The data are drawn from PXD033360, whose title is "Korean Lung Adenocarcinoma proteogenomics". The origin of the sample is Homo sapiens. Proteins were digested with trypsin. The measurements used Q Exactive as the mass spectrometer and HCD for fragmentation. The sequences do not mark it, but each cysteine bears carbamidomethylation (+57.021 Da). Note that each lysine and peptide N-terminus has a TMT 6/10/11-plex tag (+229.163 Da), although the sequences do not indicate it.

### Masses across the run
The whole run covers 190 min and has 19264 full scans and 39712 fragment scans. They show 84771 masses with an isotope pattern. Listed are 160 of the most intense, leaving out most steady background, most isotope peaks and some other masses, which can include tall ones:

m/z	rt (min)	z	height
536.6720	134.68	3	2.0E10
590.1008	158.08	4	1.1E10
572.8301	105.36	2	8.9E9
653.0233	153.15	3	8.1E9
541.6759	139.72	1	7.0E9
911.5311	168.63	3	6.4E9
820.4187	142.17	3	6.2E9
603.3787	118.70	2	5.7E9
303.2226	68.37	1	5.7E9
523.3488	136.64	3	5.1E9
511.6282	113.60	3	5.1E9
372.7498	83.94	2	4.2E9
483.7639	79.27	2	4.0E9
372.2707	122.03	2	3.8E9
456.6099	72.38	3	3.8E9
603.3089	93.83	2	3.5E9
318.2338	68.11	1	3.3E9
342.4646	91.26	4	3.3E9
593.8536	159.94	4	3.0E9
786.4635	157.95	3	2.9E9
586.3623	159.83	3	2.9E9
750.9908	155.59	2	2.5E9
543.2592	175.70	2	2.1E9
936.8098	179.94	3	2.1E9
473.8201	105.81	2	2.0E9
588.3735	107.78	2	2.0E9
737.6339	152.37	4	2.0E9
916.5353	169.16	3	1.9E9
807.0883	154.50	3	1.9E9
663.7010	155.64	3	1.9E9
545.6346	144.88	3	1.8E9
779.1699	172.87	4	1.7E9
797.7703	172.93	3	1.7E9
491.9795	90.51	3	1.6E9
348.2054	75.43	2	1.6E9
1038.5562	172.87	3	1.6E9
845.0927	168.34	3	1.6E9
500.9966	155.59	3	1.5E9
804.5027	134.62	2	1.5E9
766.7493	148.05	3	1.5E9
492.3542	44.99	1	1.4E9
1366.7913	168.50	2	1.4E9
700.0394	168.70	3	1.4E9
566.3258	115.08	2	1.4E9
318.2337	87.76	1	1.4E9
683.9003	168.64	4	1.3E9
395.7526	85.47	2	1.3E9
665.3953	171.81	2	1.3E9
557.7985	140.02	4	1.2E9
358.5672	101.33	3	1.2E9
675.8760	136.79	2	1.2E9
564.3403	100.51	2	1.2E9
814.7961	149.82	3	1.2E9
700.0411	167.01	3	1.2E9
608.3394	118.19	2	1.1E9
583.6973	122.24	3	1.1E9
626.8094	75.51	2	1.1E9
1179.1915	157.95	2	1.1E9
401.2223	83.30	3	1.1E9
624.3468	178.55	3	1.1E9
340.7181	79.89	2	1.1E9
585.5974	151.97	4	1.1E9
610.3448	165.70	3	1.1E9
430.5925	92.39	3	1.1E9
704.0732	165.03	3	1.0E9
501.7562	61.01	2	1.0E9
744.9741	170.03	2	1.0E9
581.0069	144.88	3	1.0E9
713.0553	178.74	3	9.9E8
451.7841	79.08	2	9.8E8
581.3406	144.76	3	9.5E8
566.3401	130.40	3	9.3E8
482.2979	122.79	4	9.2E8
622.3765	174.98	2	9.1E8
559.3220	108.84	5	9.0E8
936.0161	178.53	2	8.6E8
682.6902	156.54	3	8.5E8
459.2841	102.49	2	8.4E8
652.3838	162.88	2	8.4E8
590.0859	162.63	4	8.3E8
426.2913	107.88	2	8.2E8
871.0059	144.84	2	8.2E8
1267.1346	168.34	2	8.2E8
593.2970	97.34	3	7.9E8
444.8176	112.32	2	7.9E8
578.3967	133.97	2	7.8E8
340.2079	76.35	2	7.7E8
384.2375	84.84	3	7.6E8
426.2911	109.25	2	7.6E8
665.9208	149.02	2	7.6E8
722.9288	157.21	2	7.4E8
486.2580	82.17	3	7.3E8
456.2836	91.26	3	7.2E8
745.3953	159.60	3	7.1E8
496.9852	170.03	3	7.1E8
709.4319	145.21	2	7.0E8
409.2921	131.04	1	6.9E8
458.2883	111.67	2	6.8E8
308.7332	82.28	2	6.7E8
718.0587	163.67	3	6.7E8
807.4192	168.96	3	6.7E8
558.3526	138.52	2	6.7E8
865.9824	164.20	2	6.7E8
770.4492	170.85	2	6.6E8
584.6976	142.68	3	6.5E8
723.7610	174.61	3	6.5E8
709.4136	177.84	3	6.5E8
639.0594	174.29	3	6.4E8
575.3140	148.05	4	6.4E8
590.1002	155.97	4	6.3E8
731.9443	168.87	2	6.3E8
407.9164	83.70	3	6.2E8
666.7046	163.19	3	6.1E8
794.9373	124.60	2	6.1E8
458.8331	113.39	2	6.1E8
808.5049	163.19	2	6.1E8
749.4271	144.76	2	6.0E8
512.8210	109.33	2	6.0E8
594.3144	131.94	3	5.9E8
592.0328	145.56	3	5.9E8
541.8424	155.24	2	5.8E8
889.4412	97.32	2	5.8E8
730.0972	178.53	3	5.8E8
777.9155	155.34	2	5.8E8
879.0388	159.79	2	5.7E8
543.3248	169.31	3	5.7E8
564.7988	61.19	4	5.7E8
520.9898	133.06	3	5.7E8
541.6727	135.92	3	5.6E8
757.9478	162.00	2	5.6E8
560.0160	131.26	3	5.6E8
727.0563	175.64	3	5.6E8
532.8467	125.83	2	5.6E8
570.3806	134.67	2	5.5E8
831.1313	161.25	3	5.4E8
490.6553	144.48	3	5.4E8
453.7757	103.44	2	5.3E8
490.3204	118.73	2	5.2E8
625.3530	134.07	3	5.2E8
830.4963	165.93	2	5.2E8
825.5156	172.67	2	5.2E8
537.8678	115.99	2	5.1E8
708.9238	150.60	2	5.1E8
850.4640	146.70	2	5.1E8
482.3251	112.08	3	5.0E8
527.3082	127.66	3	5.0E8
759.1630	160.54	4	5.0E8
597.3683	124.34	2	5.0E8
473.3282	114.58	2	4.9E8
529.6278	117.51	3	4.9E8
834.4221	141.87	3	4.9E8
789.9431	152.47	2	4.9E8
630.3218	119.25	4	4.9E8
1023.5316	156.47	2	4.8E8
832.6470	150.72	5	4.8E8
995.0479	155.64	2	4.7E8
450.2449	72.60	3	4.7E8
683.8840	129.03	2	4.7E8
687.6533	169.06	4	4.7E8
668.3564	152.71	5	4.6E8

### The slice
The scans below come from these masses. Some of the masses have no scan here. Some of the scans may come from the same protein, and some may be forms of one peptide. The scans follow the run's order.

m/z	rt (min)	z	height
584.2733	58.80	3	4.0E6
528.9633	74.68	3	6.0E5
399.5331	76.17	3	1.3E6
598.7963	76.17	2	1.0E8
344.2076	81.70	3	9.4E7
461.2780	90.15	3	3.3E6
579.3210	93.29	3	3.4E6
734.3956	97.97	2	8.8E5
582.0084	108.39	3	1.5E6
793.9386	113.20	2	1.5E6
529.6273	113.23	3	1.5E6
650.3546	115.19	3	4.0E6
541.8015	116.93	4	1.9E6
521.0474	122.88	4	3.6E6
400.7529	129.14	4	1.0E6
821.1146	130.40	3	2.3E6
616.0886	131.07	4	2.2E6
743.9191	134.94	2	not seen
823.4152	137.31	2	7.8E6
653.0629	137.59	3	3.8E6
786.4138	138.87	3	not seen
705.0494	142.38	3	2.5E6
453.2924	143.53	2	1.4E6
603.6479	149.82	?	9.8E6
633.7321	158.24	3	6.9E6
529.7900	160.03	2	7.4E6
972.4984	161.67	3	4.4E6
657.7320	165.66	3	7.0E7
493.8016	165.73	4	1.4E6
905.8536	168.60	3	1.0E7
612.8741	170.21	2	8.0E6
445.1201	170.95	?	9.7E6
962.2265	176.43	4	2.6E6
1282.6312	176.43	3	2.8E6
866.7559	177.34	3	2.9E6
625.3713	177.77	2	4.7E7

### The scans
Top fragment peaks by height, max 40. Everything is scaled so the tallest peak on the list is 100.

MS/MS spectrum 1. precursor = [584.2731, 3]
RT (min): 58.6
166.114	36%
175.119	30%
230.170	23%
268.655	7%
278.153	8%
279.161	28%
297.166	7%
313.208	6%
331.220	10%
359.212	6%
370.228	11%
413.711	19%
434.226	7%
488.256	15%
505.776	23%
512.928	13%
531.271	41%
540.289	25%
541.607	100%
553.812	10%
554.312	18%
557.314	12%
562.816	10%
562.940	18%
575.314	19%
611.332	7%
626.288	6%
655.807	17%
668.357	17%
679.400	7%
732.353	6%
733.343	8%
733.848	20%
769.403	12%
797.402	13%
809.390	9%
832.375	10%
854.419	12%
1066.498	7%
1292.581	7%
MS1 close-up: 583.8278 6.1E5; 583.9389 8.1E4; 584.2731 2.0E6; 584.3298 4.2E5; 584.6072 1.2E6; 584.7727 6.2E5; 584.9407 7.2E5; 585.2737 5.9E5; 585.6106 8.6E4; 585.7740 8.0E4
Peaks accounted for:
- y1 +R, 175.119
- y2 +R, 331.220
- y2^2+, 166.114
- y4 +PE, 557.314
- y4^2+, 279.161
- b2 +M[Oxidation]G, 434.226
- b6, 732.353
- y2-H2O, 313.208
- y4-NH3, 540.289
- b2-CH4SO, 370.228
- b4-CH4SO, 554.312
- b5-CH4SO, 611.332
- b6-CH4SO, 668.357
- b7-CH4SO, 797.402
- b8-CH4SO, 854.419
- prec-CH4SO^3+, 562.940
- whole tag, 230.170
Sequence: M[Oxidation]GPSGGEGM[Oxidation]EPERR
How sure: strong
Source protein: LIM and SH3 domain protein 1 (LASP1, Q14847)

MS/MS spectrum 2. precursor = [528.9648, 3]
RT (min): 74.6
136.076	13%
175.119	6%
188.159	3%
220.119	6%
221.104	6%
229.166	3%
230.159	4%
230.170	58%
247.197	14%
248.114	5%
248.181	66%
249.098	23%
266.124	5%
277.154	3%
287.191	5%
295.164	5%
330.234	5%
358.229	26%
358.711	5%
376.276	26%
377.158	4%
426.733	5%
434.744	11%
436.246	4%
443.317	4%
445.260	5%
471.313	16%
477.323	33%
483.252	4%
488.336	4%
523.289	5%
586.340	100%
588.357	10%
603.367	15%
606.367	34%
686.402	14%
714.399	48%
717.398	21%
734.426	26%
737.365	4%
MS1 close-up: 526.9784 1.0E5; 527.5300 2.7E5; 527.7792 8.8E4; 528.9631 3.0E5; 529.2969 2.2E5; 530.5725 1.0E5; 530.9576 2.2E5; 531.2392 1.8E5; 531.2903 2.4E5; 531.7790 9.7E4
Peaks accounted for:
- y1 +K, 376.276
- y2 +T, 477.323
- y3 +E, 606.367
- y4 +Q, 734.426
- y5^2+ +H, 436.246
- b1 +G, 287.191
- b2 +A, 358.229
- b3 +I, 471.313
- b4 +D, 586.340
- b5 +Q, 714.399
- y2-H2O^2+, 230.159
- y3-H2O, 588.357
- y4-NH3, 717.398
- y4-H2O^2+, 358.711
- a2, 330.234
- a3, 443.317
- a5, 686.402
- prec-NH3^3+, 523.289
- QH internal, 266.124
- whole tag, 230.170
Sequence: GAIDQHQETK
How sure: very strong
Source protein: Folliculin-interacting protein 1 (FNIP1, Q8TF40)

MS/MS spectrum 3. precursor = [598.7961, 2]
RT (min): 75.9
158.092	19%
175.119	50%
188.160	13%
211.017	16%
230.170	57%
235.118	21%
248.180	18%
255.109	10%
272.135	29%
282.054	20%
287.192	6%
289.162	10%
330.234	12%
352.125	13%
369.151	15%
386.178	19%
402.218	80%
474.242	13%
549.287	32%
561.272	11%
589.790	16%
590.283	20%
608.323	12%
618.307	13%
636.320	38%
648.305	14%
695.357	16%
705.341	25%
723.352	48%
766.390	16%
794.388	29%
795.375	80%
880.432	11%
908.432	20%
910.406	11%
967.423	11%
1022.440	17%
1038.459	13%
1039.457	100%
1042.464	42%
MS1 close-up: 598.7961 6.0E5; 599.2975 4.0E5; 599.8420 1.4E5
Peaks accounted for:
- y1 +R, 175.119
- y2 +N, 289.162
- y4 +AN, 474.242
- y5 +S, 561.272
- y6 +S, 648.305
- y7 +F, 795.375
- y8 +D, 910.406
- b1 +G, 287.192
- b2 +D, 402.218
- b3 +F, 549.287
- b4 +S, 636.320
- b5 +S, 723.352
- b6 +A, 794.388
- b7 +N, 908.432
- y1-NH3, 158.092
- y2-NH3, 272.135
- y3-NH3, 386.178
- b4-H2O, 618.307
- b5-H2O, 705.341
- a4, 608.323
- a5, 695.357
- a6, 766.390
- a7, 880.432
- prec-H2O^2+, 589.790
- prec-NH3^2+, 590.283
- whole tag, 230.170
Sequence: GDFSSANNR
How sure: very strong
Source protein: Fibrinogen alpha chain (FGA, P02671)

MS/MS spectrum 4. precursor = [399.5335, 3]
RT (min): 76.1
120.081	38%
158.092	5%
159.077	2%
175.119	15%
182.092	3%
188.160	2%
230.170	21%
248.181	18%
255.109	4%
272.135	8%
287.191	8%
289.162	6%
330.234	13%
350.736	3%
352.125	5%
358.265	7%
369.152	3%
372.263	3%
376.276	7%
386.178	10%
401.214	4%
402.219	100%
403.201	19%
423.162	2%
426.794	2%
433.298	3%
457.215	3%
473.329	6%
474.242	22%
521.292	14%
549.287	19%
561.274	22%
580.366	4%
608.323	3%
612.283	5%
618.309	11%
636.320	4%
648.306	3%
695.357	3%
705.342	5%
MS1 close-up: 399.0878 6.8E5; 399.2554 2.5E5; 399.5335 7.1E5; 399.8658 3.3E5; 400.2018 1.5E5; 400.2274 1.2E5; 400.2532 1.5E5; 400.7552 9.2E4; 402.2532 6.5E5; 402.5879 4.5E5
The same neutral mass as scan 3, in a different charge state and at about the same time. Recurring here: scan 3's b2, b3, b4, y1, y2, y4, y5 and y6.
Peaks accounted for:
- y1 +R, 175.119
- y2 +N, 289.162
- y3 +N, 403.201
- y4 +A, 474.242
- y5 +S, 561.274
- y6 +S, 648.306
- b1 +G, 287.191
- b2 +D, 402.219
- b3 +F, 549.287
- b4 +S, 636.320
- y1-NH3, 158.092
- y2-NH3, 272.135
- y3-NH3, 386.178
- y4-NH3, 457.215
- b4-H2O, 618.309
- b5-H2O, 705.342
- a3, 521.292
- a4, 608.323
- SA internal, 159.077
- immonium F, 120.081
- whole tag, 230.170
Sequence: GDFSSANNR
How sure: very strong
Source protein: Fibrinogen alpha chain (FGA, P02671)

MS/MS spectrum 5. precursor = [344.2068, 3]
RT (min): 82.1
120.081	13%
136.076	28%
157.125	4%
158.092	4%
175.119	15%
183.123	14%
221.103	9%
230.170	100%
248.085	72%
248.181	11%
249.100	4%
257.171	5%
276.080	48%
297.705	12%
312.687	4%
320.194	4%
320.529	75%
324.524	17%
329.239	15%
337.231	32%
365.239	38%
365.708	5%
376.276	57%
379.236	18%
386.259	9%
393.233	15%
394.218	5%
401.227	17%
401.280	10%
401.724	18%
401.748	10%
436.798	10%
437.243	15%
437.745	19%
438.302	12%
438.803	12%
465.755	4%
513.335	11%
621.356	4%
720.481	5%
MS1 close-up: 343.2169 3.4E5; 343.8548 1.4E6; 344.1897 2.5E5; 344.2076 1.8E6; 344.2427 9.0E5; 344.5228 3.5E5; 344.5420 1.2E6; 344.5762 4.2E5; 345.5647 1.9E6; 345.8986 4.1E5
Peaks accounted for: none made
Sequence: unidentified

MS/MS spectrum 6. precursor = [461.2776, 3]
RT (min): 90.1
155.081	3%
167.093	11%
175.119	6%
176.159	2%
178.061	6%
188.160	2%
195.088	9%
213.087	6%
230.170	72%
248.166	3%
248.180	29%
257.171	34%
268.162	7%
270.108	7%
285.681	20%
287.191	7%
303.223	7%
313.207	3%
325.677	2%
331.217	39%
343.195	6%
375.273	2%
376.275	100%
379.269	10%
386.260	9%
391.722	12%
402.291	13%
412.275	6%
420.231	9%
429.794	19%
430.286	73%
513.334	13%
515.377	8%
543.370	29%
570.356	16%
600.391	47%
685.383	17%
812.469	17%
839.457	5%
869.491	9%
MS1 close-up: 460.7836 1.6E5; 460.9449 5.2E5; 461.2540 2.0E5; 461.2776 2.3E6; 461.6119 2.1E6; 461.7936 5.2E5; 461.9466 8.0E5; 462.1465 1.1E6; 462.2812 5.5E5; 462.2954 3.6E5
Peaks accounted for:
- y1 +K, 376.275
- y2 +H, 513.334
- y2^2+, 257.171
- y3 +G, 570.356
- y3^2+, 285.681
- y4 +D, 685.383
- y4^2+, 343.195
- y5^2+ +P, 391.722
- y6 +G, 839.457
- y6^2+, 420.231
- b1 +T, 331.217
- b2 +V, 430.286
- b3 +I, 543.370
- b4 +G, 600.391
- b6 +PD, 812.469
- b7 +G, 869.491
- b2-H2O, 412.275
- a1, 303.223
- a2, 402.291
- a3, 515.377
- GP internal, 155.081
- GH-CO internal, 167.093
- GH internal, 195.088
- PD internal, 213.087
- GPD internal, 270.108
- whole tag, 230.170
Sequence: TVIGPDGHK
How sure: very strong
Source protein: Fibrinogen alpha chain (FGA, P02671)

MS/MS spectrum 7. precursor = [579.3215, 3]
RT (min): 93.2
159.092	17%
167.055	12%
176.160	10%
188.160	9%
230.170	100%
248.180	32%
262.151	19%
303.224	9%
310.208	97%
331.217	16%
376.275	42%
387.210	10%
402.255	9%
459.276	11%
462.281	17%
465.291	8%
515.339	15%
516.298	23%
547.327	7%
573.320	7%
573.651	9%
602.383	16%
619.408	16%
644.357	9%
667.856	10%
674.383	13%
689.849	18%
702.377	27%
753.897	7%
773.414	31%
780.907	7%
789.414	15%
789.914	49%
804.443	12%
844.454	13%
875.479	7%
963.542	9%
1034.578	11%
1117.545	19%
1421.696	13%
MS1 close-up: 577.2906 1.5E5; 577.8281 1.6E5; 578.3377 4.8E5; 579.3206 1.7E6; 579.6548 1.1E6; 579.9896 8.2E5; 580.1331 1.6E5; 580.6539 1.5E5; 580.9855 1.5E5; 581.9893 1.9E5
Peaks accounted for:
- y1 +K, 376.275
- y3 +SR, 619.408
- y3^2+, 310.208
- y7, 963.542
- y8 +A, 1034.578
- y11^2+ +GGW, 667.856
- b1 +T, 331.217
- b2 +A, 402.255
- b3 +G, 459.276
- b4 +G, 516.298
- b5 +W, 702.377
- b6 +A, 773.414
- b7 +A, 844.454
- b10 +ASD, 1117.545
- y3-NH3, 602.383
- y5-NH3, 804.443
- y6-NH3, 875.479
- a1, 303.224
- a5, 674.383
- prec-H2O^3+, 573.320
- prec-NH3^3+, 573.651
- immonium W, 159.092
- whole tag, 230.170
Sequence: TAGGWAAASDSRK
How sure: very strong
Source protein: Glutathione hydrolase 1 proenzyme (GGT1, P19440) (or a close relative)

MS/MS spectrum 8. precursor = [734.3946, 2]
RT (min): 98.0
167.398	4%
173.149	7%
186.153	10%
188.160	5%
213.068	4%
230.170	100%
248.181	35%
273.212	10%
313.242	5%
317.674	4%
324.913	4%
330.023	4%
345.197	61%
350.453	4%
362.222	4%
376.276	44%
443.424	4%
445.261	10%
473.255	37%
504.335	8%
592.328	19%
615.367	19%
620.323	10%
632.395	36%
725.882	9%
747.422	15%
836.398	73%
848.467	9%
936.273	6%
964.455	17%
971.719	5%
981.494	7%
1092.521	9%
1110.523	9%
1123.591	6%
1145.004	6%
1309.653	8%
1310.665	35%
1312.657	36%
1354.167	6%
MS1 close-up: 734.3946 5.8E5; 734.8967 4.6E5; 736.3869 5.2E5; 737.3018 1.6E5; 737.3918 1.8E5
Peaks accounted for:
- y1 +K, 376.276
- y2 +Q, 504.335
- y3 +Q, 632.395
- y4 +D, 747.422
- y5 +T, 848.467
- y7 +QF, 1123.591
- b1 +D, 345.197
- b2 +Q, 473.255
- b3 +F, 620.323
- b5 +TD, 836.398
- b6 +Q, 964.455
- b7 +Q, 1092.521
- y3-NH3, 615.367
- a2, 445.261
- a3, 592.328
- prec-NH3^2+, 725.882
- whole tag, 230.170
Sequence: DQFTDQQK
How sure: very strong
Source protein: Unconventional myosin-Ib (MYO1B, O43795)

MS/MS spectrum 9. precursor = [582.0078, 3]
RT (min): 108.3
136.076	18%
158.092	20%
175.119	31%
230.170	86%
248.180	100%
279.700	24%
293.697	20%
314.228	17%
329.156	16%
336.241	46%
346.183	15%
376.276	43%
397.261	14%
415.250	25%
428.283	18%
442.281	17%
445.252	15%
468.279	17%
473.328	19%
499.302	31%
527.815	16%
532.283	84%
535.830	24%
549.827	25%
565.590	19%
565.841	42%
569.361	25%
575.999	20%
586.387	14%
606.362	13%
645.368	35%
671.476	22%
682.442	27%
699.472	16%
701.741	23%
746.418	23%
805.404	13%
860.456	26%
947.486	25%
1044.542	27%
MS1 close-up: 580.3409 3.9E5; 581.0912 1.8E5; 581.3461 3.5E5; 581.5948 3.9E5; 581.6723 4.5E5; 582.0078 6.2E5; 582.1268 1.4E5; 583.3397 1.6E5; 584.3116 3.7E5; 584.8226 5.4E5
Peaks accounted for:
- y1 +R, 175.119
- y3 +NG, 346.183
- y4 +V, 445.252
- y5 +S, 532.283
- y6 +I, 645.368
- y7 +T, 746.418
- y8 +N, 860.456
- y9 +S, 947.486
- y10 +P, 1044.542
- b3 +RVT, 586.387
- b3^2+, 293.697
- b4 +I, 699.472
- b6^2+ +PS, 442.281
- b7^2+ +N, 499.302
- b8^2+ +T, 549.827
- y1-NH3, 158.092
- y3-NH3, 329.156
- b3-NH3, 569.361
- b4-NH3, 682.442
- a4, 671.476
- prec-NH3^3+, 575.999
- whole tag, 230.170
Sequence: RVTIPSNTISVNGR isolated at M+1
How sure: very strong
Source protein: Cordon-bleu protein-like 1 (COBLL1, Q53SF7)

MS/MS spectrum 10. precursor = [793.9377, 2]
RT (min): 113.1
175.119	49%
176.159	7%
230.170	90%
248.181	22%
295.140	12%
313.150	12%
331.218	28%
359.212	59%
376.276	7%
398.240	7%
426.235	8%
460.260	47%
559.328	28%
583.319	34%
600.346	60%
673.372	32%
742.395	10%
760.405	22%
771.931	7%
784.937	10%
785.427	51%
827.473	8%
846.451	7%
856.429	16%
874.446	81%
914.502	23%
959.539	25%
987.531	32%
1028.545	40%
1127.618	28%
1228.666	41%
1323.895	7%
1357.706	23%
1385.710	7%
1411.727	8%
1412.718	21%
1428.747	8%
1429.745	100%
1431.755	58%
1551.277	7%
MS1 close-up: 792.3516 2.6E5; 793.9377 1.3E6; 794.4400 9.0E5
Peaks accounted for:
- y1 +R, 175.119
- y5, 600.346
- y7 +NI, 827.473
- y8 +S, 914.502
- y9 +N, 1028.545
- y10 +V, 1127.618
- y11 +T, 1228.666
- b1 +E, 359.212
- b2 +T, 460.260
- b3 +V, 559.328
- b4 +N, 673.372
- b5 +S, 760.405
- b6 +N, 874.446
- b7 +I, 987.531
- y5-NH3, 583.319
- b5-H2O, 742.395
- b6-H2O, 856.429
- a1, 331.218
- a6, 846.451
- a7, 959.539
- prec-H2O^2+, 784.937
- prec-NH3^2+, 785.427
- PTN-H2O internal, 295.140
- PTN internal, 313.150
- NIPT internal, 426.235
- whole tag, 230.170
Sequence: ETVNSNIPTNLR
How sure: very strong
Source protein: Fibrinogen beta chain (FGB, P02675)

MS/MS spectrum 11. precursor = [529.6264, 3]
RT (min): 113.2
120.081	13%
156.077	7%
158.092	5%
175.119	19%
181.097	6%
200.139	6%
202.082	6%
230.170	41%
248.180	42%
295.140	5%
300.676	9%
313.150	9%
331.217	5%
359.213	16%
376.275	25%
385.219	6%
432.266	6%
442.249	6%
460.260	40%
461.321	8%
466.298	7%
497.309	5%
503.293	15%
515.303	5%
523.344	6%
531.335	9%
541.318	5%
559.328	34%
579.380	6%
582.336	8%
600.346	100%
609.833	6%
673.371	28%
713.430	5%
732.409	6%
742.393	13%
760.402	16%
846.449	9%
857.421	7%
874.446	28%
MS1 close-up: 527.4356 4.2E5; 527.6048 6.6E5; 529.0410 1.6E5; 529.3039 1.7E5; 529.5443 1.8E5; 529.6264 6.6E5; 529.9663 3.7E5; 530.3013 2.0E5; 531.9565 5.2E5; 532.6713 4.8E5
The same neutral mass as scan 10, in a different charge state and at about the same time. Shared peaks include that scan's b1, b2, b3, b4, b5, b6, y1 and y5.
Peaks accounted for:
- y1 +R, 175.119
- y4 +TNL, 503.293
- y5 +P, 600.346
- y5^2+, 300.676
- y6 +I, 713.430
- b1 +E, 359.213
- b2 +T, 460.260
- b3 +V, 559.328
- b4 +N, 673.371
- b5 +S, 760.402
- b6 +N, 874.446
- y1-NH3, 158.092
- y3-NH3, 385.219
- y5-H2O, 582.336
- b2-H2O, 442.249
- b3-H2O, 541.318
- b5-H2O, 742.393
- b6-NH3, 857.421
- a1, 331.217
- a2, 432.266
- a3, 531.335
- a5, 732.409
- a6, 846.449
- NS internal, 202.082
- PTN-H2O internal, 295.140
- PTN internal, 313.150
- whole tag, 230.170
Sequence: ETVNSNIPTNLR
How sure: very strong
Source protein: Fibrinogen beta chain (FGB, P02675)

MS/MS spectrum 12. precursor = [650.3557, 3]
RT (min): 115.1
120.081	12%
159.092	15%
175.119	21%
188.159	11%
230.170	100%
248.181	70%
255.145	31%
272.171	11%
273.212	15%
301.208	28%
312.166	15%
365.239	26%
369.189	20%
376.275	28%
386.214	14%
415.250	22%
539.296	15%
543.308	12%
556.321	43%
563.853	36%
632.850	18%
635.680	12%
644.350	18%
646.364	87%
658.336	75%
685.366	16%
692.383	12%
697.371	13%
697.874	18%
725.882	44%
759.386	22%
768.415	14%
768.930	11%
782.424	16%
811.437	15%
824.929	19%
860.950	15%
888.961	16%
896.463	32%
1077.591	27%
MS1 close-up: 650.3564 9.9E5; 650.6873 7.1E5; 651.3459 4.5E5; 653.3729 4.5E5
Peaks accounted for: none made
Sequence: unassigned

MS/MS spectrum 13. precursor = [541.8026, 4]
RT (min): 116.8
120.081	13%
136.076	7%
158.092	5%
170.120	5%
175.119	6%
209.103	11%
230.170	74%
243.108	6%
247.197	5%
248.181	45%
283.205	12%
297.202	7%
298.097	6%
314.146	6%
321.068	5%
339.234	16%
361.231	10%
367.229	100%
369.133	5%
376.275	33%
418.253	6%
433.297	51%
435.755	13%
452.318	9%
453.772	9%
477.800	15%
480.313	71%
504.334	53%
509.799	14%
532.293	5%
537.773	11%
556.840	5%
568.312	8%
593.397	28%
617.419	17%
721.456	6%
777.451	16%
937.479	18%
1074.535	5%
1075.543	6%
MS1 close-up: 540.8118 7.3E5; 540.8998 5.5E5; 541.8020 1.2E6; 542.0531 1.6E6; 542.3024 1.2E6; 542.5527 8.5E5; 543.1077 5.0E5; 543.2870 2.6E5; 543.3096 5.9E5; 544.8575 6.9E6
Peaks accounted for:
- y1 +K, 376.275
- y2 +G, 433.297
- y3 +A, 504.334
- y4 +L, 617.419
- y5 +C, 777.451
- y6 +C, 937.479
- y7 +H, 1074.535
- y7^2+, 537.773
- b1 +H, 367.229
- b2 +I, 480.313
- b3 +I, 593.397
- b3^2+, 297.202
- b4 +Q, 721.456
- b4^2+, 361.231
- b5^2+ +N, 418.253
- b6^2+ +A, 453.772
- a1, 339.234
- a2, 452.318
- AH internal, 209.103
- QN internal, 243.108
- HC internal, 298.097
- QNA internal, 314.146
- CC internal, 321.068
- AHC internal, 369.133
- whole tag, 230.170
- y7 13C, 1075.543
Sequence: HIIQNALAHCCLAGK
How sure: very strong
Source protein: Calmodulin-regulated spectrin-associated protein 2 (CAMSAP2, Q08AD1)

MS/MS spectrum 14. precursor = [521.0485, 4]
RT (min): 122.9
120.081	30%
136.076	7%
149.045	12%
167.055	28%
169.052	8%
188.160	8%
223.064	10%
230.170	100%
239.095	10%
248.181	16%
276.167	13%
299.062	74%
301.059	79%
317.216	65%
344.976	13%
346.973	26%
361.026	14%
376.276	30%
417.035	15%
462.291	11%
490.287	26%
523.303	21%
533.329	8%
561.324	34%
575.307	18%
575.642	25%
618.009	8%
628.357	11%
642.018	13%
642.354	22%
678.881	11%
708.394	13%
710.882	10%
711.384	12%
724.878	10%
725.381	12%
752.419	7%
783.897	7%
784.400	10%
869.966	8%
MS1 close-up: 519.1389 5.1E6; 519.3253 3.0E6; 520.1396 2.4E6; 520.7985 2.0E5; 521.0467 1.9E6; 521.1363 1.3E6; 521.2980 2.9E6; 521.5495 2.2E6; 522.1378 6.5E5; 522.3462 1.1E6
Peaks accounted for:
- y1 +K, 376.276
- y3^2+ +TR, 317.216
- y6^2+ +PWE, 523.303
- b2 +PY, 490.287
- b3 +A, 561.324
- b4 +F, 708.394
- b10^2+, 724.878
- y8-NH3^2+, 628.357
- y9-NH3^2+, 678.881
- y10-NH3^2+, 752.419
- a2, 462.291
- a3, 533.329
- immonium F, 120.081
- immonium Y, 136.076
- whole tag, 230.170
- b10^2+ 13C, 725.381
Sequence: PYAFTARPWETRK
How sure: very strong
Source protein: NADH-ubiquinone oxidoreductase 75 kDa subunit, mitochondrial (NDUFS1, P28331)

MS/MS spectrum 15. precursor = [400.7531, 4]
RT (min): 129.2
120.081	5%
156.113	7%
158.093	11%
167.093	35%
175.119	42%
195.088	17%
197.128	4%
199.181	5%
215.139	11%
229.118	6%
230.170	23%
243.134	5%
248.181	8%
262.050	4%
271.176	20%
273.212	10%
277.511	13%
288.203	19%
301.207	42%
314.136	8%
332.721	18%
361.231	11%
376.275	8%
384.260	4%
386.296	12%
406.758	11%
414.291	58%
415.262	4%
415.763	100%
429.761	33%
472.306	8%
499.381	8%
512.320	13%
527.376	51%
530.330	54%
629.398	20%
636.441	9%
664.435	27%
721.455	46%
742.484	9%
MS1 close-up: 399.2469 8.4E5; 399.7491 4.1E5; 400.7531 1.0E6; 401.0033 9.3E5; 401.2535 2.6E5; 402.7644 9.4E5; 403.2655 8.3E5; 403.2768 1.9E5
Peaks accounted for:
- y1 +R, 175.119
- y2 +L, 288.203
- y4 +EL, 530.330
- y5 +V, 629.398
- y6 +I, 742.484
- b1 +A, 301.207
- b2 +L, 414.291
- b3 +L, 527.376
- b4 +H, 664.435
- b4^2+, 332.721
- b5 +G, 721.455
- b5^2+, 361.231
- b6^2+ +H, 429.761
- y1-NH3, 158.093
- y2-NH3, 271.176
- y3-NH3, 384.260
- y4-H2O, 512.320
- a1, 273.212
- a2, 386.296
- a3, 499.381
- a4, 636.441
- HG-CO internal, 167.093
- HG internal, 195.088
- EL-CO internal, 215.139
- VE internal, 229.118
- EL internal, 243.134
- whole tag, 230.170
Sequence: ALLHGHIVELLR
How sure: very strong
Source protein: Glycerol-3-phosphate acyltransferase 1, mitochondrial (GPAM, Q9HCL2)

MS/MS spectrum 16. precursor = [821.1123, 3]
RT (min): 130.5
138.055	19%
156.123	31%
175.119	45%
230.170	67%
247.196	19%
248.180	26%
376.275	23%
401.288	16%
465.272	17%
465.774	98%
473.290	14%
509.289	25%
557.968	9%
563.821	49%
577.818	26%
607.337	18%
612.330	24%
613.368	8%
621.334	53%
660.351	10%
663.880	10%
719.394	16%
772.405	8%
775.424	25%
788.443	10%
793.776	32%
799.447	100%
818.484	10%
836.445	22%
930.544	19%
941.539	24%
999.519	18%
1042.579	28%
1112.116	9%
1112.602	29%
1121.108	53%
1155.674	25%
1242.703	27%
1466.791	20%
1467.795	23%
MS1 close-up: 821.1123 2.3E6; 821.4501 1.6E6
Peaks accounted for:
- y1 +R, 175.119
- y3 +IL, 401.288
- b4, 930.544
- b4^2+, 465.774
- b5^2+ +S, 509.289
- b6^2+ +H, 577.818
- b7^2+ +S, 621.334
- y5-CH4SO, 613.368
- y8-CH4SO, 941.539
- y10-CH4SO, 1155.674
- y11-CH4SO, 1242.703
- y13-CH4SO, 1466.791
- b7-H2O^2+, 612.330
- b9-H2O^2+, 719.394
- prec-CH4SO^3+, 799.447
- whole tag, 230.170
- y13-CH4SO 13C, 1467.795
Sequence: NNKDSHSLTTNIM[Oxidation]EILR isolated at M+1
How sure: weak
Also possible: NNKDSHSLTTN[Deamidated]IM[Oxidation]EILR (very weak)
A deamidated peptide is hard to tell from a heavier isotope of the unmodified one.
Source protein: Fibrinogen alpha chain (FGA, P02671), if the peptide is right

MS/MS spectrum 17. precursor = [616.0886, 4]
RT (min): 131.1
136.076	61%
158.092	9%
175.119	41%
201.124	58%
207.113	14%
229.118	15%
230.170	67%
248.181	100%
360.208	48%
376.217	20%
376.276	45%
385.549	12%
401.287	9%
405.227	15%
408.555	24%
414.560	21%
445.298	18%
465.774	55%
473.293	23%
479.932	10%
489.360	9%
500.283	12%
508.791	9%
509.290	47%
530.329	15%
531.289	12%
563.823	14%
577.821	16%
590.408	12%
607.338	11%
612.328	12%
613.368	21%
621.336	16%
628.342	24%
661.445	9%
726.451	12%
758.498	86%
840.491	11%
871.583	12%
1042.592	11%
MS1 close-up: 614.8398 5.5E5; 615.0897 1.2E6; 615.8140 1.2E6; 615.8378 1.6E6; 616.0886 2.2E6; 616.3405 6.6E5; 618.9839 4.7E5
Peaks accounted for:
- y1 +R, 175.119
- y3 +IL, 401.287
- y4 +E, 530.329
- b4^2+, 465.774
- b5^2+ +S, 509.290
- b6^2+ +H, 577.821
- b6^3+, 385.549
- b7^2+ +S, 621.336
- b7^3+, 414.560
- y1-NH3, 158.092
- y5-CH4SO, 613.368
- y6-CH4SO, 726.451
- y7-CH4SO, 840.491
- y9-CH4SO, 1042.592
- b5-H2O^2+, 500.283
- b7-H2O^2+, 612.328
- whole tag, 230.170
Sequence: NNKDSHSLTTNIM[Oxidation]EILR isolated at M+1
How sure: strong
Source protein: Fibrinogen alpha chain (FGA, P02671)

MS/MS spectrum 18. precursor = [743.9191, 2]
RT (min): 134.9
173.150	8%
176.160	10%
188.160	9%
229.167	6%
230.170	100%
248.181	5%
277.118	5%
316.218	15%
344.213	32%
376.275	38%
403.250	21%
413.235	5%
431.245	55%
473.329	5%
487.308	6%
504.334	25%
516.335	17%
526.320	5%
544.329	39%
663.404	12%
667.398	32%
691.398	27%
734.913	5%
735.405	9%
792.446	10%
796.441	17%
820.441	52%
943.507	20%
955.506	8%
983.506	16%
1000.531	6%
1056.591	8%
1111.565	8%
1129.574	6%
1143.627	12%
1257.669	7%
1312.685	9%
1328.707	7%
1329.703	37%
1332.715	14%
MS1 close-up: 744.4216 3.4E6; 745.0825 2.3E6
Peaks accounted for:
- y1 +K, 376.275
- y2 +Q, 504.334
- y3 +Y, 667.398
- y4 +E, 796.441
- y5 +F, 943.507
- y6 +L, 1056.591
- y7 +S, 1143.627
- b1 +N, 344.213
- b2 +S, 431.245
- b3 +L, 544.329
- b4 +F, 691.398
- b5 +E, 820.441
- b6 +Y, 983.506
- b7 +Q, 1111.565
- y2-NH3, 487.308
- b2-H2O, 413.235
- b3-H2O, 526.320
- a1, 316.218
- a2, 403.250
- a3, 516.335
- a4, 663.404
- a5, 792.446
- a6, 955.506
- prec-H2O^2+, 734.913
- prec-NH3^2+, 735.405
- FE internal, 277.118
- whole tag, 230.170
Sequence: NSLFEYQK
How sure: very strong
Source protein: Fibrinogen alpha chain (FGA, P02671)

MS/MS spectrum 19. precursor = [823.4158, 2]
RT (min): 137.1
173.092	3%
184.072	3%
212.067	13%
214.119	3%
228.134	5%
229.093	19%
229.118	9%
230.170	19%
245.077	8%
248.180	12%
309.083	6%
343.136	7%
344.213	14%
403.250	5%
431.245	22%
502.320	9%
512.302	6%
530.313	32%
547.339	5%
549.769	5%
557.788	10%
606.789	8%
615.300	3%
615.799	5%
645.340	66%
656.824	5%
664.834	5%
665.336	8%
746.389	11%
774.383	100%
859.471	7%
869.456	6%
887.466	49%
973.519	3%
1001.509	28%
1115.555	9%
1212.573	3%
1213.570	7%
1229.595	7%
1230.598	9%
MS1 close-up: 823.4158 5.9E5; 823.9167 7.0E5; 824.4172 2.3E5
Peaks accounted for:
- b1 +N, 344.213
- b2 +S, 431.245
- b3 +V, 530.313
- b4 +D, 645.340
- b5 +E, 774.383
- b6 +L, 887.466
- b7 +N, 1001.509
- b8 +N, 1115.555
- b9 +N, 1229.595
- b3-H2O, 512.302
- b6-H2O, 869.456
- b9-NH3, 1212.573
- a2, 403.250
- a3, 502.320
- a5, 746.389
- a6, 859.471
- a7, 973.519
- NV internal, 214.119
- LN internal, 228.134
- NN internal, 229.093
- VE internal, 229.118
- DE internal, 245.077
- NNN internal, 343.136
- whole tag, 230.170
- b9 13C, 1230.598
Sequence: NSVDELNNNVEAV
How sure: very strong
Source protein: Fibrinogen beta chain (FGB, P02675)

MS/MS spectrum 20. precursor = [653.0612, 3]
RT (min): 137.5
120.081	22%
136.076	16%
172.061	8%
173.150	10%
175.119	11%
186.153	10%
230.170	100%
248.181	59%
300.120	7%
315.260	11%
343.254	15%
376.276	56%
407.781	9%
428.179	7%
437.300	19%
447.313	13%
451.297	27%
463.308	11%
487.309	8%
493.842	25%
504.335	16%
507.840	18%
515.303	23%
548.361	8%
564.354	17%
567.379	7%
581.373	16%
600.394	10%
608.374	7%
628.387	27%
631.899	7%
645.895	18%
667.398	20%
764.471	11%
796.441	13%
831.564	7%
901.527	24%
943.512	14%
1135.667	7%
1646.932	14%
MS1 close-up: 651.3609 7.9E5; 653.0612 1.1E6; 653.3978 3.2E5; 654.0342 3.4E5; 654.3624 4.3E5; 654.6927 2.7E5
Compared with scan 18, the neutral mass is about 470.34 Da heavier. Recurring here: that scan's y1, y2, y3, y4 and y5.
Peaks accounted for:
- y1 +K, 376.276
- y2 +Q, 504.335
- y3 +Y, 667.398
- y4 +E, 796.441
- y5 +F, 943.512
- b1 +L, 343.254
- b3^2+ +KN, 407.781
- b4^2+ +S, 451.297
- b5^2+ +L, 507.840
- b6^2+ +F, 581.373
- b7^2+ +E, 645.895
- y2-NH3, 487.309
- a1, 315.260
- immonium F, 120.081
- immonium Y, 136.076
- whole tag, 230.170
Sequence: LKNSLFEYQK
How sure: very strong
Source protein: Fibrinogen alpha chain (FGA, P02671)

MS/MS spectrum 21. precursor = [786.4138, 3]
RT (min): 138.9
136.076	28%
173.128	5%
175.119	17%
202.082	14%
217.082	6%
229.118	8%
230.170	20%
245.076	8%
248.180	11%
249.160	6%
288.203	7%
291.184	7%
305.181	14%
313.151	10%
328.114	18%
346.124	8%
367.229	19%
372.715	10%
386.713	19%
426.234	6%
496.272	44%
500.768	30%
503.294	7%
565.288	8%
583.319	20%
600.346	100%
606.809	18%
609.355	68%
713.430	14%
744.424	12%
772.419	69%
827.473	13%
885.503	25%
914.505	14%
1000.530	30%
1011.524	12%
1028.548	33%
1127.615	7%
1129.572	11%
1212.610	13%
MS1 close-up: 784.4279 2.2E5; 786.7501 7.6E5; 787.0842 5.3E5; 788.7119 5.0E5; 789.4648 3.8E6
Relative to scan 10, the neutral mass is about 770.36 Da heavier. Shared peaks include scan 10's y1, y5, y7, y8, y9 and y10. Moved by the same mass: scan 10's b1 to 1129.572 (b7 here).
Peaks accounted for:
- y1 +R, 175.119
- y2 +L, 288.203
- y4 +TN, 503.294
- y5 +P, 600.346
- y6 +I, 713.430
- y7 +N, 827.473
- y8 +S, 914.505
- y9 +N, 1028.548
- y10 +V, 1127.615
- b1 +H, 367.229
- b2 +Q[Deamidated], 496.272
- b3 +L, 609.355
- b3^2+, 305.181
- b4 +Y, 772.419
- b4^2+, 386.713
- b5 +I, 885.503
- b6 +D, 1000.530
- b6^2+, 500.768
- b7 +E, 1129.572
- b7^2+, 565.288
- y5-NH3, 583.319
- y9-NH3, 1011.524
- b8-H2O, 1212.610
- b8-H2O^2+, 606.809
- a4, 744.424
- NS internal, 202.082
- DE-CO internal, 217.082
- ID internal, 229.118
- DE internal, 245.076
- PTN internal, 313.151
- DET-H2O internal, 328.114
- DET internal, 346.124
- NIPT internal, 426.234
- immonium Y, 136.076
- whole tag, 230.170
Sequence: HQ[Deamidated]LYIDETVNSNIPTNLR
How sure: very strong
Source protein: Fibrinogen beta chain (FGB, P02675)

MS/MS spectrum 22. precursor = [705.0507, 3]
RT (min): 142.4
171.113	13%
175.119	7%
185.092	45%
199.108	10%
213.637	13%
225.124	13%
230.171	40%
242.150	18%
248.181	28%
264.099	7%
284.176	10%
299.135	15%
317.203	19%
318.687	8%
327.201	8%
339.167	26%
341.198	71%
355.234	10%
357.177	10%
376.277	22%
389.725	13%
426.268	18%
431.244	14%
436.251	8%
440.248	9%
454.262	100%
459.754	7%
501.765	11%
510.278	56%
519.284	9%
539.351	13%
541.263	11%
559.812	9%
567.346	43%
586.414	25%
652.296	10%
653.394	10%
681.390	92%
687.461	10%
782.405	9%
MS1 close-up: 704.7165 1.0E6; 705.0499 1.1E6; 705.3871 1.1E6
Peaks accounted for:
- b1 +S, 317.203
- b2 +H, 454.262
- b3 +I, 567.346
- b3^2+, 284.176
- b4 +N, 681.390
- b4^2+, 341.198
- b5^2+ +P, 389.725
- b6^2+ +T, 440.248
- b8^2+ +GT, 519.284
- b2-H2O, 436.251
- b6-H2O^2+, 431.244
- b7-H2O^2+, 459.754
- b8-H2O^2+, 510.278
- b9-H2O^2+, 559.812
- a2, 426.268
- a3, 539.351
- a4, 653.394
- PT-CO internal, 171.113
- PT internal, 199.108
- LQ internal, 242.150
- LEN-H2O internal, 339.167
- LLQ internal, 355.234
- LEN internal, 357.177
- whole tag, 230.171
Sequence: SHINPTGTVLLQLENTM[Oxidation]
How sure: very weak
Source protein: Alpha-galactosidase A (GLA, P06280), if the peptide is right

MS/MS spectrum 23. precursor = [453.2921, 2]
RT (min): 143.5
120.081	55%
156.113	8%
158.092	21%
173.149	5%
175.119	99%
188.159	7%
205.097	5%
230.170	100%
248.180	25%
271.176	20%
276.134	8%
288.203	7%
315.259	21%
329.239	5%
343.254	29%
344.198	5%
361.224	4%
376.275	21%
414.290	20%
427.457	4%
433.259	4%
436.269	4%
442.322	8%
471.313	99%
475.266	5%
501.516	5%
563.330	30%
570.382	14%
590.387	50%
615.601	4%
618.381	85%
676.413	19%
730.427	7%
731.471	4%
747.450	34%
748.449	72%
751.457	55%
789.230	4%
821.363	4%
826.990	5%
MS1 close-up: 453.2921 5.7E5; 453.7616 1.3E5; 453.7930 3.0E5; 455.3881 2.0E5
Peaks accounted for: none made
Sequence: unknown

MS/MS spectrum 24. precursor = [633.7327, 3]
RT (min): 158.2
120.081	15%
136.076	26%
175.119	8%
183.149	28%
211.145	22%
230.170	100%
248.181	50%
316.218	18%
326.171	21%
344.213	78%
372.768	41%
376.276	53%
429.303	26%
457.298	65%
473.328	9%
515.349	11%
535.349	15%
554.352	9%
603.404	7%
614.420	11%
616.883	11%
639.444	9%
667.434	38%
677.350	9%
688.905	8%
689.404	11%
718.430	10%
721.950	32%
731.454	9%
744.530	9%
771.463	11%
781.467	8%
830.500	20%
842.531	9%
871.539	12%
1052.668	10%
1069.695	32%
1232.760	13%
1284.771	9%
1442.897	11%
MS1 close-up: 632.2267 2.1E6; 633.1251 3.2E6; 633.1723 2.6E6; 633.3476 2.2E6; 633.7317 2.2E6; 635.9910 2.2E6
Peaks accounted for:
- y1 +K, 376.276
- y4 +IVR, 744.530
- y4^2+, 372.768
- y7 +PLD, 1069.695
- y7^2+, 535.349
- y8 +Y, 1232.760
- y8^2+, 616.883
- y10 +PI, 1442.897
- y10^2+, 721.950
- b1 +N, 344.213
- b2 +L, 457.298
- b3 +P, 554.352
- b4 +I, 667.434
- b5 +Y, 830.500
- y2-NH3, 515.349
- y3-NH3, 614.420
- y5-NH3, 842.531
- y7-NH3, 1052.668
- a1, 316.218
- a2, 429.303
- a4, 639.444
- LP-CO internal, 183.149
- LP internal, 211.145
- PLD internal, 326.171
- immonium Y, 136.076
- whole tag, 230.170
Sequence: NLPIYPLDIVRK
How sure: very strong
Source protein: Tyrosine-protein phosphatase non-receptor type 3 (PTPN3, P26045)

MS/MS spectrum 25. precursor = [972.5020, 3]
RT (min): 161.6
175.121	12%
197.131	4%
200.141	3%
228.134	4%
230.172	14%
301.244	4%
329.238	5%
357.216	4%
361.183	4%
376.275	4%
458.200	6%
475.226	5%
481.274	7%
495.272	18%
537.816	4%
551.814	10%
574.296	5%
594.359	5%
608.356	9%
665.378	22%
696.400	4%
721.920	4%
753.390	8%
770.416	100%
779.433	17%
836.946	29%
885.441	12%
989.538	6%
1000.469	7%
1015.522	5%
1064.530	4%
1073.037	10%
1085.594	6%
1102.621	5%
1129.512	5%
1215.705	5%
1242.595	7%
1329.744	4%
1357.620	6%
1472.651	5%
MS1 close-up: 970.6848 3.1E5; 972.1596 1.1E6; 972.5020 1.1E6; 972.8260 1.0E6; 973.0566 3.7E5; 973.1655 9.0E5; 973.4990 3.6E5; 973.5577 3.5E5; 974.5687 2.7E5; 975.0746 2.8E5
Peaks accounted for:
- y1 +R, 175.121
- y3 +GE, 361.183
- y4 +N, 475.226
- y5 +V, 574.296
- y7 +PV, 770.416
- y8 +D, 885.441
- y9 +D, 1000.469
- y10 +E, 1129.512
- y11 +L, 1242.595
- y12 +D, 1357.620
- y13 +D, 1472.651
- b1 +V, 329.238
- b4^2+ +NNR, 357.216
- b6 +FE, 989.538
- b6^2+, 495.272
- b7 +L, 1102.621
- b7^2+, 551.814
- b8 +I, 1215.705
- b8^2+, 608.356
- b9 +N, 1329.744
- b9^2+, 665.378
- b10^2+ +I, 721.920
- b11^2+ +D, 779.433
- b12^2+ +D, 836.946
- b15^2+ +LED, 1015.522
- b16^2+ +D, 1073.037
- y4-NH3, 458.200
- y7-NH3, 753.390
- b4-NH3, 696.400
- b7-NH3, 1085.594
- b16-NH3^2+, 1064.530
- a1, 301.244
- PV internal, 197.131
- IN-CO internal, 200.141
- IN internal, 228.134
- whole tag, 230.172
Sequence: VNNRFELINIDDLEDDPVVNGER isolated at M+1
How sure: very strong
Source protein: Ribosome quality control complex subunit TCF25 (TCF25, Q9BQ70)

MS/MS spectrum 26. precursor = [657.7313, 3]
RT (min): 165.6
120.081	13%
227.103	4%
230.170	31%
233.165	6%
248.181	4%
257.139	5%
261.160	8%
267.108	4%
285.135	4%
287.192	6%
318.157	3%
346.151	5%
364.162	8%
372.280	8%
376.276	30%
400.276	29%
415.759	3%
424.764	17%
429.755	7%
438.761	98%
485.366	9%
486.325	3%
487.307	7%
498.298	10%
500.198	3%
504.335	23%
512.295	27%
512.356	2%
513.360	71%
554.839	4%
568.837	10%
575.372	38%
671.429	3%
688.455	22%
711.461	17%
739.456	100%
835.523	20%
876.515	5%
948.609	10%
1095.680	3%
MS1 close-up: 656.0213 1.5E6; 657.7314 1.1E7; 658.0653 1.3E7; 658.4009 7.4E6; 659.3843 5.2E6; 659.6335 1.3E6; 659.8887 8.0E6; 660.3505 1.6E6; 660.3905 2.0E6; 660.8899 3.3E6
Peaks accounted for:
- y1 +K, 376.276
- y2 +Q, 504.335
- y3 +A, 575.372
- y4 +L, 688.455
- y5 +F, 835.523
- y6 +L, 948.609
- y7 +F, 1095.680
- b1 +G, 287.192
- b2 +L, 400.276
- b3 +L, 513.360
- b5 +PE, 739.456
- b6 +H, 876.515
- b6^2+, 438.761
- b7^2+ +F, 512.295
- b8^2+ +L, 568.837
- y2-H2O, 486.325
- y2-NH3, 487.307
- y4-NH3, 671.429
- b6-H2O^2+, 429.755
- a2, 372.280
- a3, 485.366
- a5, 711.461
- PE internal, 227.103
- FL-CO internal, 233.165
- HF-CO internal, 257.139
- FL internal, 261.160
- EH internal, 267.108
- HF internal, 285.135
- PEH-H2O internal, 346.151
- PEH internal, 364.162
- immonium F, 120.081
- whole tag, 230.170
Sequence: GLLPEHFLFLAQK
How sure: very strong
Source protein: Signal transducer and activator of transcription 6 (STAT6, P42226)

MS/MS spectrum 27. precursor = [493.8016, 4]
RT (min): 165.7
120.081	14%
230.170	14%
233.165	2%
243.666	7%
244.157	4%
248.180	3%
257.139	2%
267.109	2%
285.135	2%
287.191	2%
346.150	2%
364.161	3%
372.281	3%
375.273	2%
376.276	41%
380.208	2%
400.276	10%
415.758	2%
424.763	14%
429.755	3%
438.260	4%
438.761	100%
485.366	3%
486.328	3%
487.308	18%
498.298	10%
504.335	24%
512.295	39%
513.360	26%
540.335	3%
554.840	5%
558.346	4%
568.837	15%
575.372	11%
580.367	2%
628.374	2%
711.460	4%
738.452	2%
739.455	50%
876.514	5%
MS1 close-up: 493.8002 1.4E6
Peaks accounted for:
- y1 +K, 376.276
- y2 +Q, 504.335
- y3 +A, 575.372
- b1 +G, 287.191
- b2 +L, 400.276
- b3 +L, 513.360
- b5 +PE, 739.455
- b6 +H, 876.514
- b6^2+, 438.761
- b7^2+ +F, 512.295
- b8^2+ +L, 568.837
- y2-NH3, 487.308
- y2-NH3^2+, 244.157
- y3-NH3, 558.346
- b6-H2O^2+, 429.755
- a2, 372.281
- a3, 485.366
- a5, 711.460
- HF-CO internal, 257.139
- EH internal, 267.109
- HF internal, 285.135
- PEH-H2O internal, 346.150
- PEH internal, 364.161
- immonium F, 120.081
- whole tag, 230.170
Sequence: GLLPEHFLFLAQK isolated at M+1
How sure: very strong
Source protein: Signal transducer and activator of transcription 6 (STAT6, P42226)

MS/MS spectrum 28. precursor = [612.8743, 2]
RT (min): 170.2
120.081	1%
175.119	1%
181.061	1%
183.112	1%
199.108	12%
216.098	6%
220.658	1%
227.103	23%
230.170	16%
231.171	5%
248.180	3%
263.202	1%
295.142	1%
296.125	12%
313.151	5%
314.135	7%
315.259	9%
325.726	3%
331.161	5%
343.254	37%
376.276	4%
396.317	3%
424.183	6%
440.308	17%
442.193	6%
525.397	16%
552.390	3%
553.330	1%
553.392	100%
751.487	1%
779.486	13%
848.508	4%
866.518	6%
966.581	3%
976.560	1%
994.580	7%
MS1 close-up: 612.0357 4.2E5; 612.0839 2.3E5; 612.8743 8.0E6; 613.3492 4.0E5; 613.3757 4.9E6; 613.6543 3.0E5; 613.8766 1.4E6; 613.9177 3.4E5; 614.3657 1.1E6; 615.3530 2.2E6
Peaks accounted for:
- y2 +VI, 231.171
- b1 +L, 343.254
- b2 +P, 440.308
- b3 +I, 553.392
- b5 +PE, 779.486
- b6 +S, 866.518
- b7 +Q, 994.580
- b6-H2O, 848.508
- b7-H2O, 976.560
- a1, 315.259
- a3, 525.397
- a5, 751.487
- a7, 966.581
- PE-CO internal, 199.108
- SQ internal, 216.098
- PE internal, 227.103
- PES-H2O internal, 296.125
- PES internal, 314.135
- PESQ internal, 442.193
- whole tag, 230.170
Sequence: LPIPESQVI
How sure: very strong
Source protein: 6-phosphogluconolactonase (PGLS, O95336)

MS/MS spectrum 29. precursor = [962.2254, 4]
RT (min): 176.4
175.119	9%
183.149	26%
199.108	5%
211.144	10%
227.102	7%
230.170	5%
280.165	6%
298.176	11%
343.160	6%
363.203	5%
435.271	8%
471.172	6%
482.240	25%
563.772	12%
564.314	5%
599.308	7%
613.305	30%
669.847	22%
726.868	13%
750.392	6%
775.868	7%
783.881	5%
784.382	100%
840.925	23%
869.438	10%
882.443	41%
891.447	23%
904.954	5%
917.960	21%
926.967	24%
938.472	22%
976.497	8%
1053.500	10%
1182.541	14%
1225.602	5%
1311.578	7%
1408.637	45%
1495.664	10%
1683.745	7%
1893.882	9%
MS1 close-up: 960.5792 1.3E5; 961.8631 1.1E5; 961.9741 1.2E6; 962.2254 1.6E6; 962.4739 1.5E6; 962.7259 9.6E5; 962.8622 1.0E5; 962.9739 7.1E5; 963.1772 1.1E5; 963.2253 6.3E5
Peaks accounted for:
- y1 +R, 175.119
- y3 +FL, 435.271
- y4 +E, 564.314
- y5 +W, 750.392
- y7 +ST, 938.472
- y8 +D, 1053.500
- y9 +E, 1182.541
- y10 +E, 1311.578
- y11 +P, 1408.637
- y12 +S, 1495.664
- y14 +ST, 1683.745
- y16 +PI, 1893.882
- b6^2+, 482.240
- b7^2+ +Y, 563.772
- b8 +V, 1225.602
- b8^2+, 613.305
- b9^2+ +I, 669.847
- b10^2+ +N, 726.868
- b11^2+ +D, 784.382
- b12^2+ +L, 840.925
- b13^2+ +T, 891.447
- b14^2+ +A, 926.967
- b15^2+ +V, 976.497
- b11-NH3^2+, 775.868
- b13-H2O^2+, 882.443
- b14-H2O^2+, 917.960
- PI-CO internal, 183.149
- PE-CO internal, 199.108
- PI internal, 211.144
- PE internal, 227.102
- PIS-H2O internal, 280.165
- PIS internal, 298.176
- IND internal, 343.160
- PEED internal, 471.172
- whole tag, 230.170
Sequence: EGREFDYVINDLTAVPISTSPEEDSTWEFLR isolated at M+1
How sure: very strong
Source protein: Spermine synthase (SMS, P52788)

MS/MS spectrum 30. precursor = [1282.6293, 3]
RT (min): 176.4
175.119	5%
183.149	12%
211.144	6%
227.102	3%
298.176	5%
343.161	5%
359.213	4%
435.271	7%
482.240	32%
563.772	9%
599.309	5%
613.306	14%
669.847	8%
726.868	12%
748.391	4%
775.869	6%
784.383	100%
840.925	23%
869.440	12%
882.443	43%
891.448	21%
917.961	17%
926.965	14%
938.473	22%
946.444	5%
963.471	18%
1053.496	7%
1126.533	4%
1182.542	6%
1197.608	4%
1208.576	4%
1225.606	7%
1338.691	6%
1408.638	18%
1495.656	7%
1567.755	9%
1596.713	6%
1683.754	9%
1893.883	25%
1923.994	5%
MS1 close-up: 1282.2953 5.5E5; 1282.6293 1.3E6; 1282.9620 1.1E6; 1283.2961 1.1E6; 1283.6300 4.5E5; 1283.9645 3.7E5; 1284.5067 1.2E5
Peaks accounted for:
- y1 +R, 175.119
- y3 +FL, 435.271
- y7, 938.473
- y8 +D, 1053.496
- y9 +E, 1182.542
- y11 +PE, 1408.638
- y12 +S, 1495.656
- y13 +T, 1596.713
- y14 +S, 1683.754
- y16 +PI, 1893.883
- b1 +E, 359.213
- b6, 963.471
- b6^2+, 482.240
- b7 +Y, 1126.533
- b7^2+, 563.772
- b8 +V, 1225.606
- b8^2+, 613.306
- b9 +I, 1338.691
- b9^2+, 669.847
- b10^2+ +N, 726.868
- b11 +D, 1567.755
- b11^2+, 784.383
- b12^2+ +L, 840.925
- b13^2+ +T, 891.448
- b14^2+ +A, 926.965
- b6-NH3, 946.444
- b8-NH3, 1208.576
- b11-NH3^2+, 775.869
- b13-H2O^2+, 882.443
- b14-H2O^2+, 917.961
- a8, 1197.608
- PI-CO internal, 183.149
- PI internal, 211.144
- PE internal, 227.102
- PIS internal, 298.176
- IND internal, 343.161
Sequence: EGREFDYVINDLTAVPISTSPEEDSTWEFLR isolated at M+1
How sure: very strong
Source protein: Spermine synthase (SMS, P52788)

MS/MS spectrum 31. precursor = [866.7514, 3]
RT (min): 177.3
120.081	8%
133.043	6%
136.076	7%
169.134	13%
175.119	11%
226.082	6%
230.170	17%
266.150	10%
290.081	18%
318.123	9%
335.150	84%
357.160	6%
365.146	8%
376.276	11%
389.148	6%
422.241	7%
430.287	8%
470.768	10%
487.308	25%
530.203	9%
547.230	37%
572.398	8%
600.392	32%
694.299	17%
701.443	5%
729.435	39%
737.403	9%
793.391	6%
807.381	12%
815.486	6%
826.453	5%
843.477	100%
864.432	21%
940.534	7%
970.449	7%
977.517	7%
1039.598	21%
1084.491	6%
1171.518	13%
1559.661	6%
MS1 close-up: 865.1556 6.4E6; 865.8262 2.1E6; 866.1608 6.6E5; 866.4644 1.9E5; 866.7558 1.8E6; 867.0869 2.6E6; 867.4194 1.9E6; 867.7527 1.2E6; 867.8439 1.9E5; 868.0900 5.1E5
Peaks accounted for:
- y1 +R, 175.119
- y2 +C, 335.150
- y4 +PD, 547.230
- y5 +F, 694.299
- y6 +L, 807.381
- y7 +Y, 970.449
- y8 +N, 1084.491
- y9 +S, 1171.518
- y12 +CEV, 1559.661
- b2 +SL, 430.287
- b3 +G, 487.308
- b4 +I, 600.392
- b5 +E, 729.435
- b6 +N, 843.477
- b7 +P, 940.534
- b8 +V, 1039.598
- y2-NH3, 318.123
- y4-NH3, 530.203
- b6-NH3, 826.453
- a4, 572.398
- a5, 701.443
- a6, 815.486
- CE internal, 290.081
- PVC internal, 357.160
- SNY internal, 365.146
- VCE internal, 389.148
- immonium F, 120.081
- immonium C(cam), 133.043
- immonium Y, 136.076
- whole tag, 230.170
Sequence: SLGIENPVCEVSNYLFPDCR
How sure: strong
Source protein: Malonyl-CoA-acyl carrier protein transacylase, mitochondrial (MCAT, Q8IVS2)

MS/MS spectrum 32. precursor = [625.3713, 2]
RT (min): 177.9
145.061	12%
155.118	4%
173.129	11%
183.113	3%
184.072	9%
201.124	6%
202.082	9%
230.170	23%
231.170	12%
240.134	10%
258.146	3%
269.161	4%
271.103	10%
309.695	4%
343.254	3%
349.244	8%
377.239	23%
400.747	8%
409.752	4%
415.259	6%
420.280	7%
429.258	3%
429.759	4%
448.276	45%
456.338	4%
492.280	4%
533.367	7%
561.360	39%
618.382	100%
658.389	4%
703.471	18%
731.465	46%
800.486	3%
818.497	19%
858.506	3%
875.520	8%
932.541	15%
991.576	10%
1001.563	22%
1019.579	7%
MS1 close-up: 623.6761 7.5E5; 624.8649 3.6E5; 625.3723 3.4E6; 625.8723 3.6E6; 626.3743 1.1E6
Peaks accounted for:
- y2 +LV, 231.170
- b1 +F, 377.239
- b2 +A, 448.276
- b3 +L, 561.360
- b4 +G, 618.382
- b5 +L, 731.465
- b6 +S, 818.497
- b7 +G, 875.520
- b8 +G, 932.541
- b9 +S, 1019.579
- b6-H2O, 800.486
- b9-H2O, 1001.563
- a1, 349.244
- a2, 420.280
- a3, 533.367
- a5, 703.471
- a9, 991.576
- SG internal, 145.061
- LS-CO internal, 173.129
- LS-H2O internal, 183.113
- SGG-H2O internal, 184.072
- LS internal, 201.124
- SGG internal, 202.082
- GLS-H2O internal, 240.134
- GLS internal, 258.146
- whole tag, 230.170
Sequence: FALGLSGGSLV
How sure: very strong
Source protein: 6-phosphogluconolactonase (PGLS, O95336)

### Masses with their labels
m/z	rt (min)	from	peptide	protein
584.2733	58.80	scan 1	M[Oxidation]GPSGGEGM[Oxidation]EPERR	LASP1
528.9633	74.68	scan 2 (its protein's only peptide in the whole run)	GAIDQHQETK	FNIP1 (rests on one peptide)
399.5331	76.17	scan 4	GDFSSANNR	FGA
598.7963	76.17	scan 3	GDFSSANNR	FGA
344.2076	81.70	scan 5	unlabelled	-
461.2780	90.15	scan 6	TVIGPDGHK	FGA
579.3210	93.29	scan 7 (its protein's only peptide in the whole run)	TAGGWAAASDSRK	GGT1 (or a close relative) (rests on one peptide)
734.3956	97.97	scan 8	DQFTDQQK	MYO1B
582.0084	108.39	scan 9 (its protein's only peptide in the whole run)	RVTIPSNTISVNGR isolated at M+1	COBLL1 (rests on one peptide)
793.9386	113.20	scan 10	ETVNSNIPTNLR	FGB
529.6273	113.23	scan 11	ETVNSNIPTNLR	FGB
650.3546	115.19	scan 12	unlabelled	-
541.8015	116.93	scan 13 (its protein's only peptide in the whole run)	HIIQNALAHCCLAGK	CAMSAP2 (rests on one peptide)
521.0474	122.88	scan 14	PYAFTARPWETRK	NDUFS1
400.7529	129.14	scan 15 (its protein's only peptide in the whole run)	ALLHGHIVELLR	GPAM (rests on one peptide)
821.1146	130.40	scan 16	NNKDSHSLTTNIM[Oxidation]EILR isolated at M+1 (only a guess)	FGA, if the peptide is right
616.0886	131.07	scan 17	NNKDSHSLTTNIM[Oxidation]EILR isolated at M+1	FGA
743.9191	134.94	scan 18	NSLFEYQK	FGA
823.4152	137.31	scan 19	NSVDELNNNVEAV	FGB
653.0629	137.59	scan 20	LKNSLFEYQK	FGA
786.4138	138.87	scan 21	HQ[Deamidated]LYIDETVNSNIPTNLR	FGB
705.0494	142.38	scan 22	SHINPTGTVLLQLENTM[Oxidation] (only a guess)	GLA, if the peptide is right
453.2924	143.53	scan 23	unlabelled	-
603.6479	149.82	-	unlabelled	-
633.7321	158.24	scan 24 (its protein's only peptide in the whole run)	NLPIYPLDIVRK	PTPN3 (rests on one peptide)
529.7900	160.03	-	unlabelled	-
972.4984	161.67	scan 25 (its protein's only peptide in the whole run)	VNNRFELINIDDLEDDPVVNGER isolated at M+1	TCF25 (rests on one peptide)
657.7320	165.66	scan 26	GLLPEHFLFLAQK	STAT6
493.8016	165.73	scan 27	GLLPEHFLFLAQK isolated at M+1	STAT6
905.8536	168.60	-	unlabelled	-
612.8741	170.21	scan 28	LPIPESQVI	PGLS
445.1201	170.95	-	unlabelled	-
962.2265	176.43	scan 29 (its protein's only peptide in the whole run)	EGREFDYVINDLTAVPISTSPEEDSTWEFLR isolated at M+1	SMS (rests on one peptide)
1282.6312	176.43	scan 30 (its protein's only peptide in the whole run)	EGREFDYVINDLTAVPISTSPEEDSTWEFLR isolated at M+1	SMS (rests on one peptide)
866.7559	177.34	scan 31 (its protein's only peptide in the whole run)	SLGIENPVCEVSNYLFPDCR	MCAT (rests on one peptide)
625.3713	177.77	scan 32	FALGLSGGSLV	PGLS

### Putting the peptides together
- Scans 3, 4, 6, 17, 18 and 20: 5 peptides of Fibrinogen alpha chain (FGA, P02671). These scans cover residues 88-123 and 468-476 of its 866 residues. Scan 16 may belong here too.
- Scans 10, 11, 19 and 21: 3 peptides of Fibrinogen beta chain (FGB, P02675). These scans cover residues 125-137 and 179-196 of its 491 residues.
- Scans 28 and 32: 2 peptides of 6-phosphogluconolactonase (PGLS, O95336). These scans cover residues 41-51 and 103-111 of its 258 residues.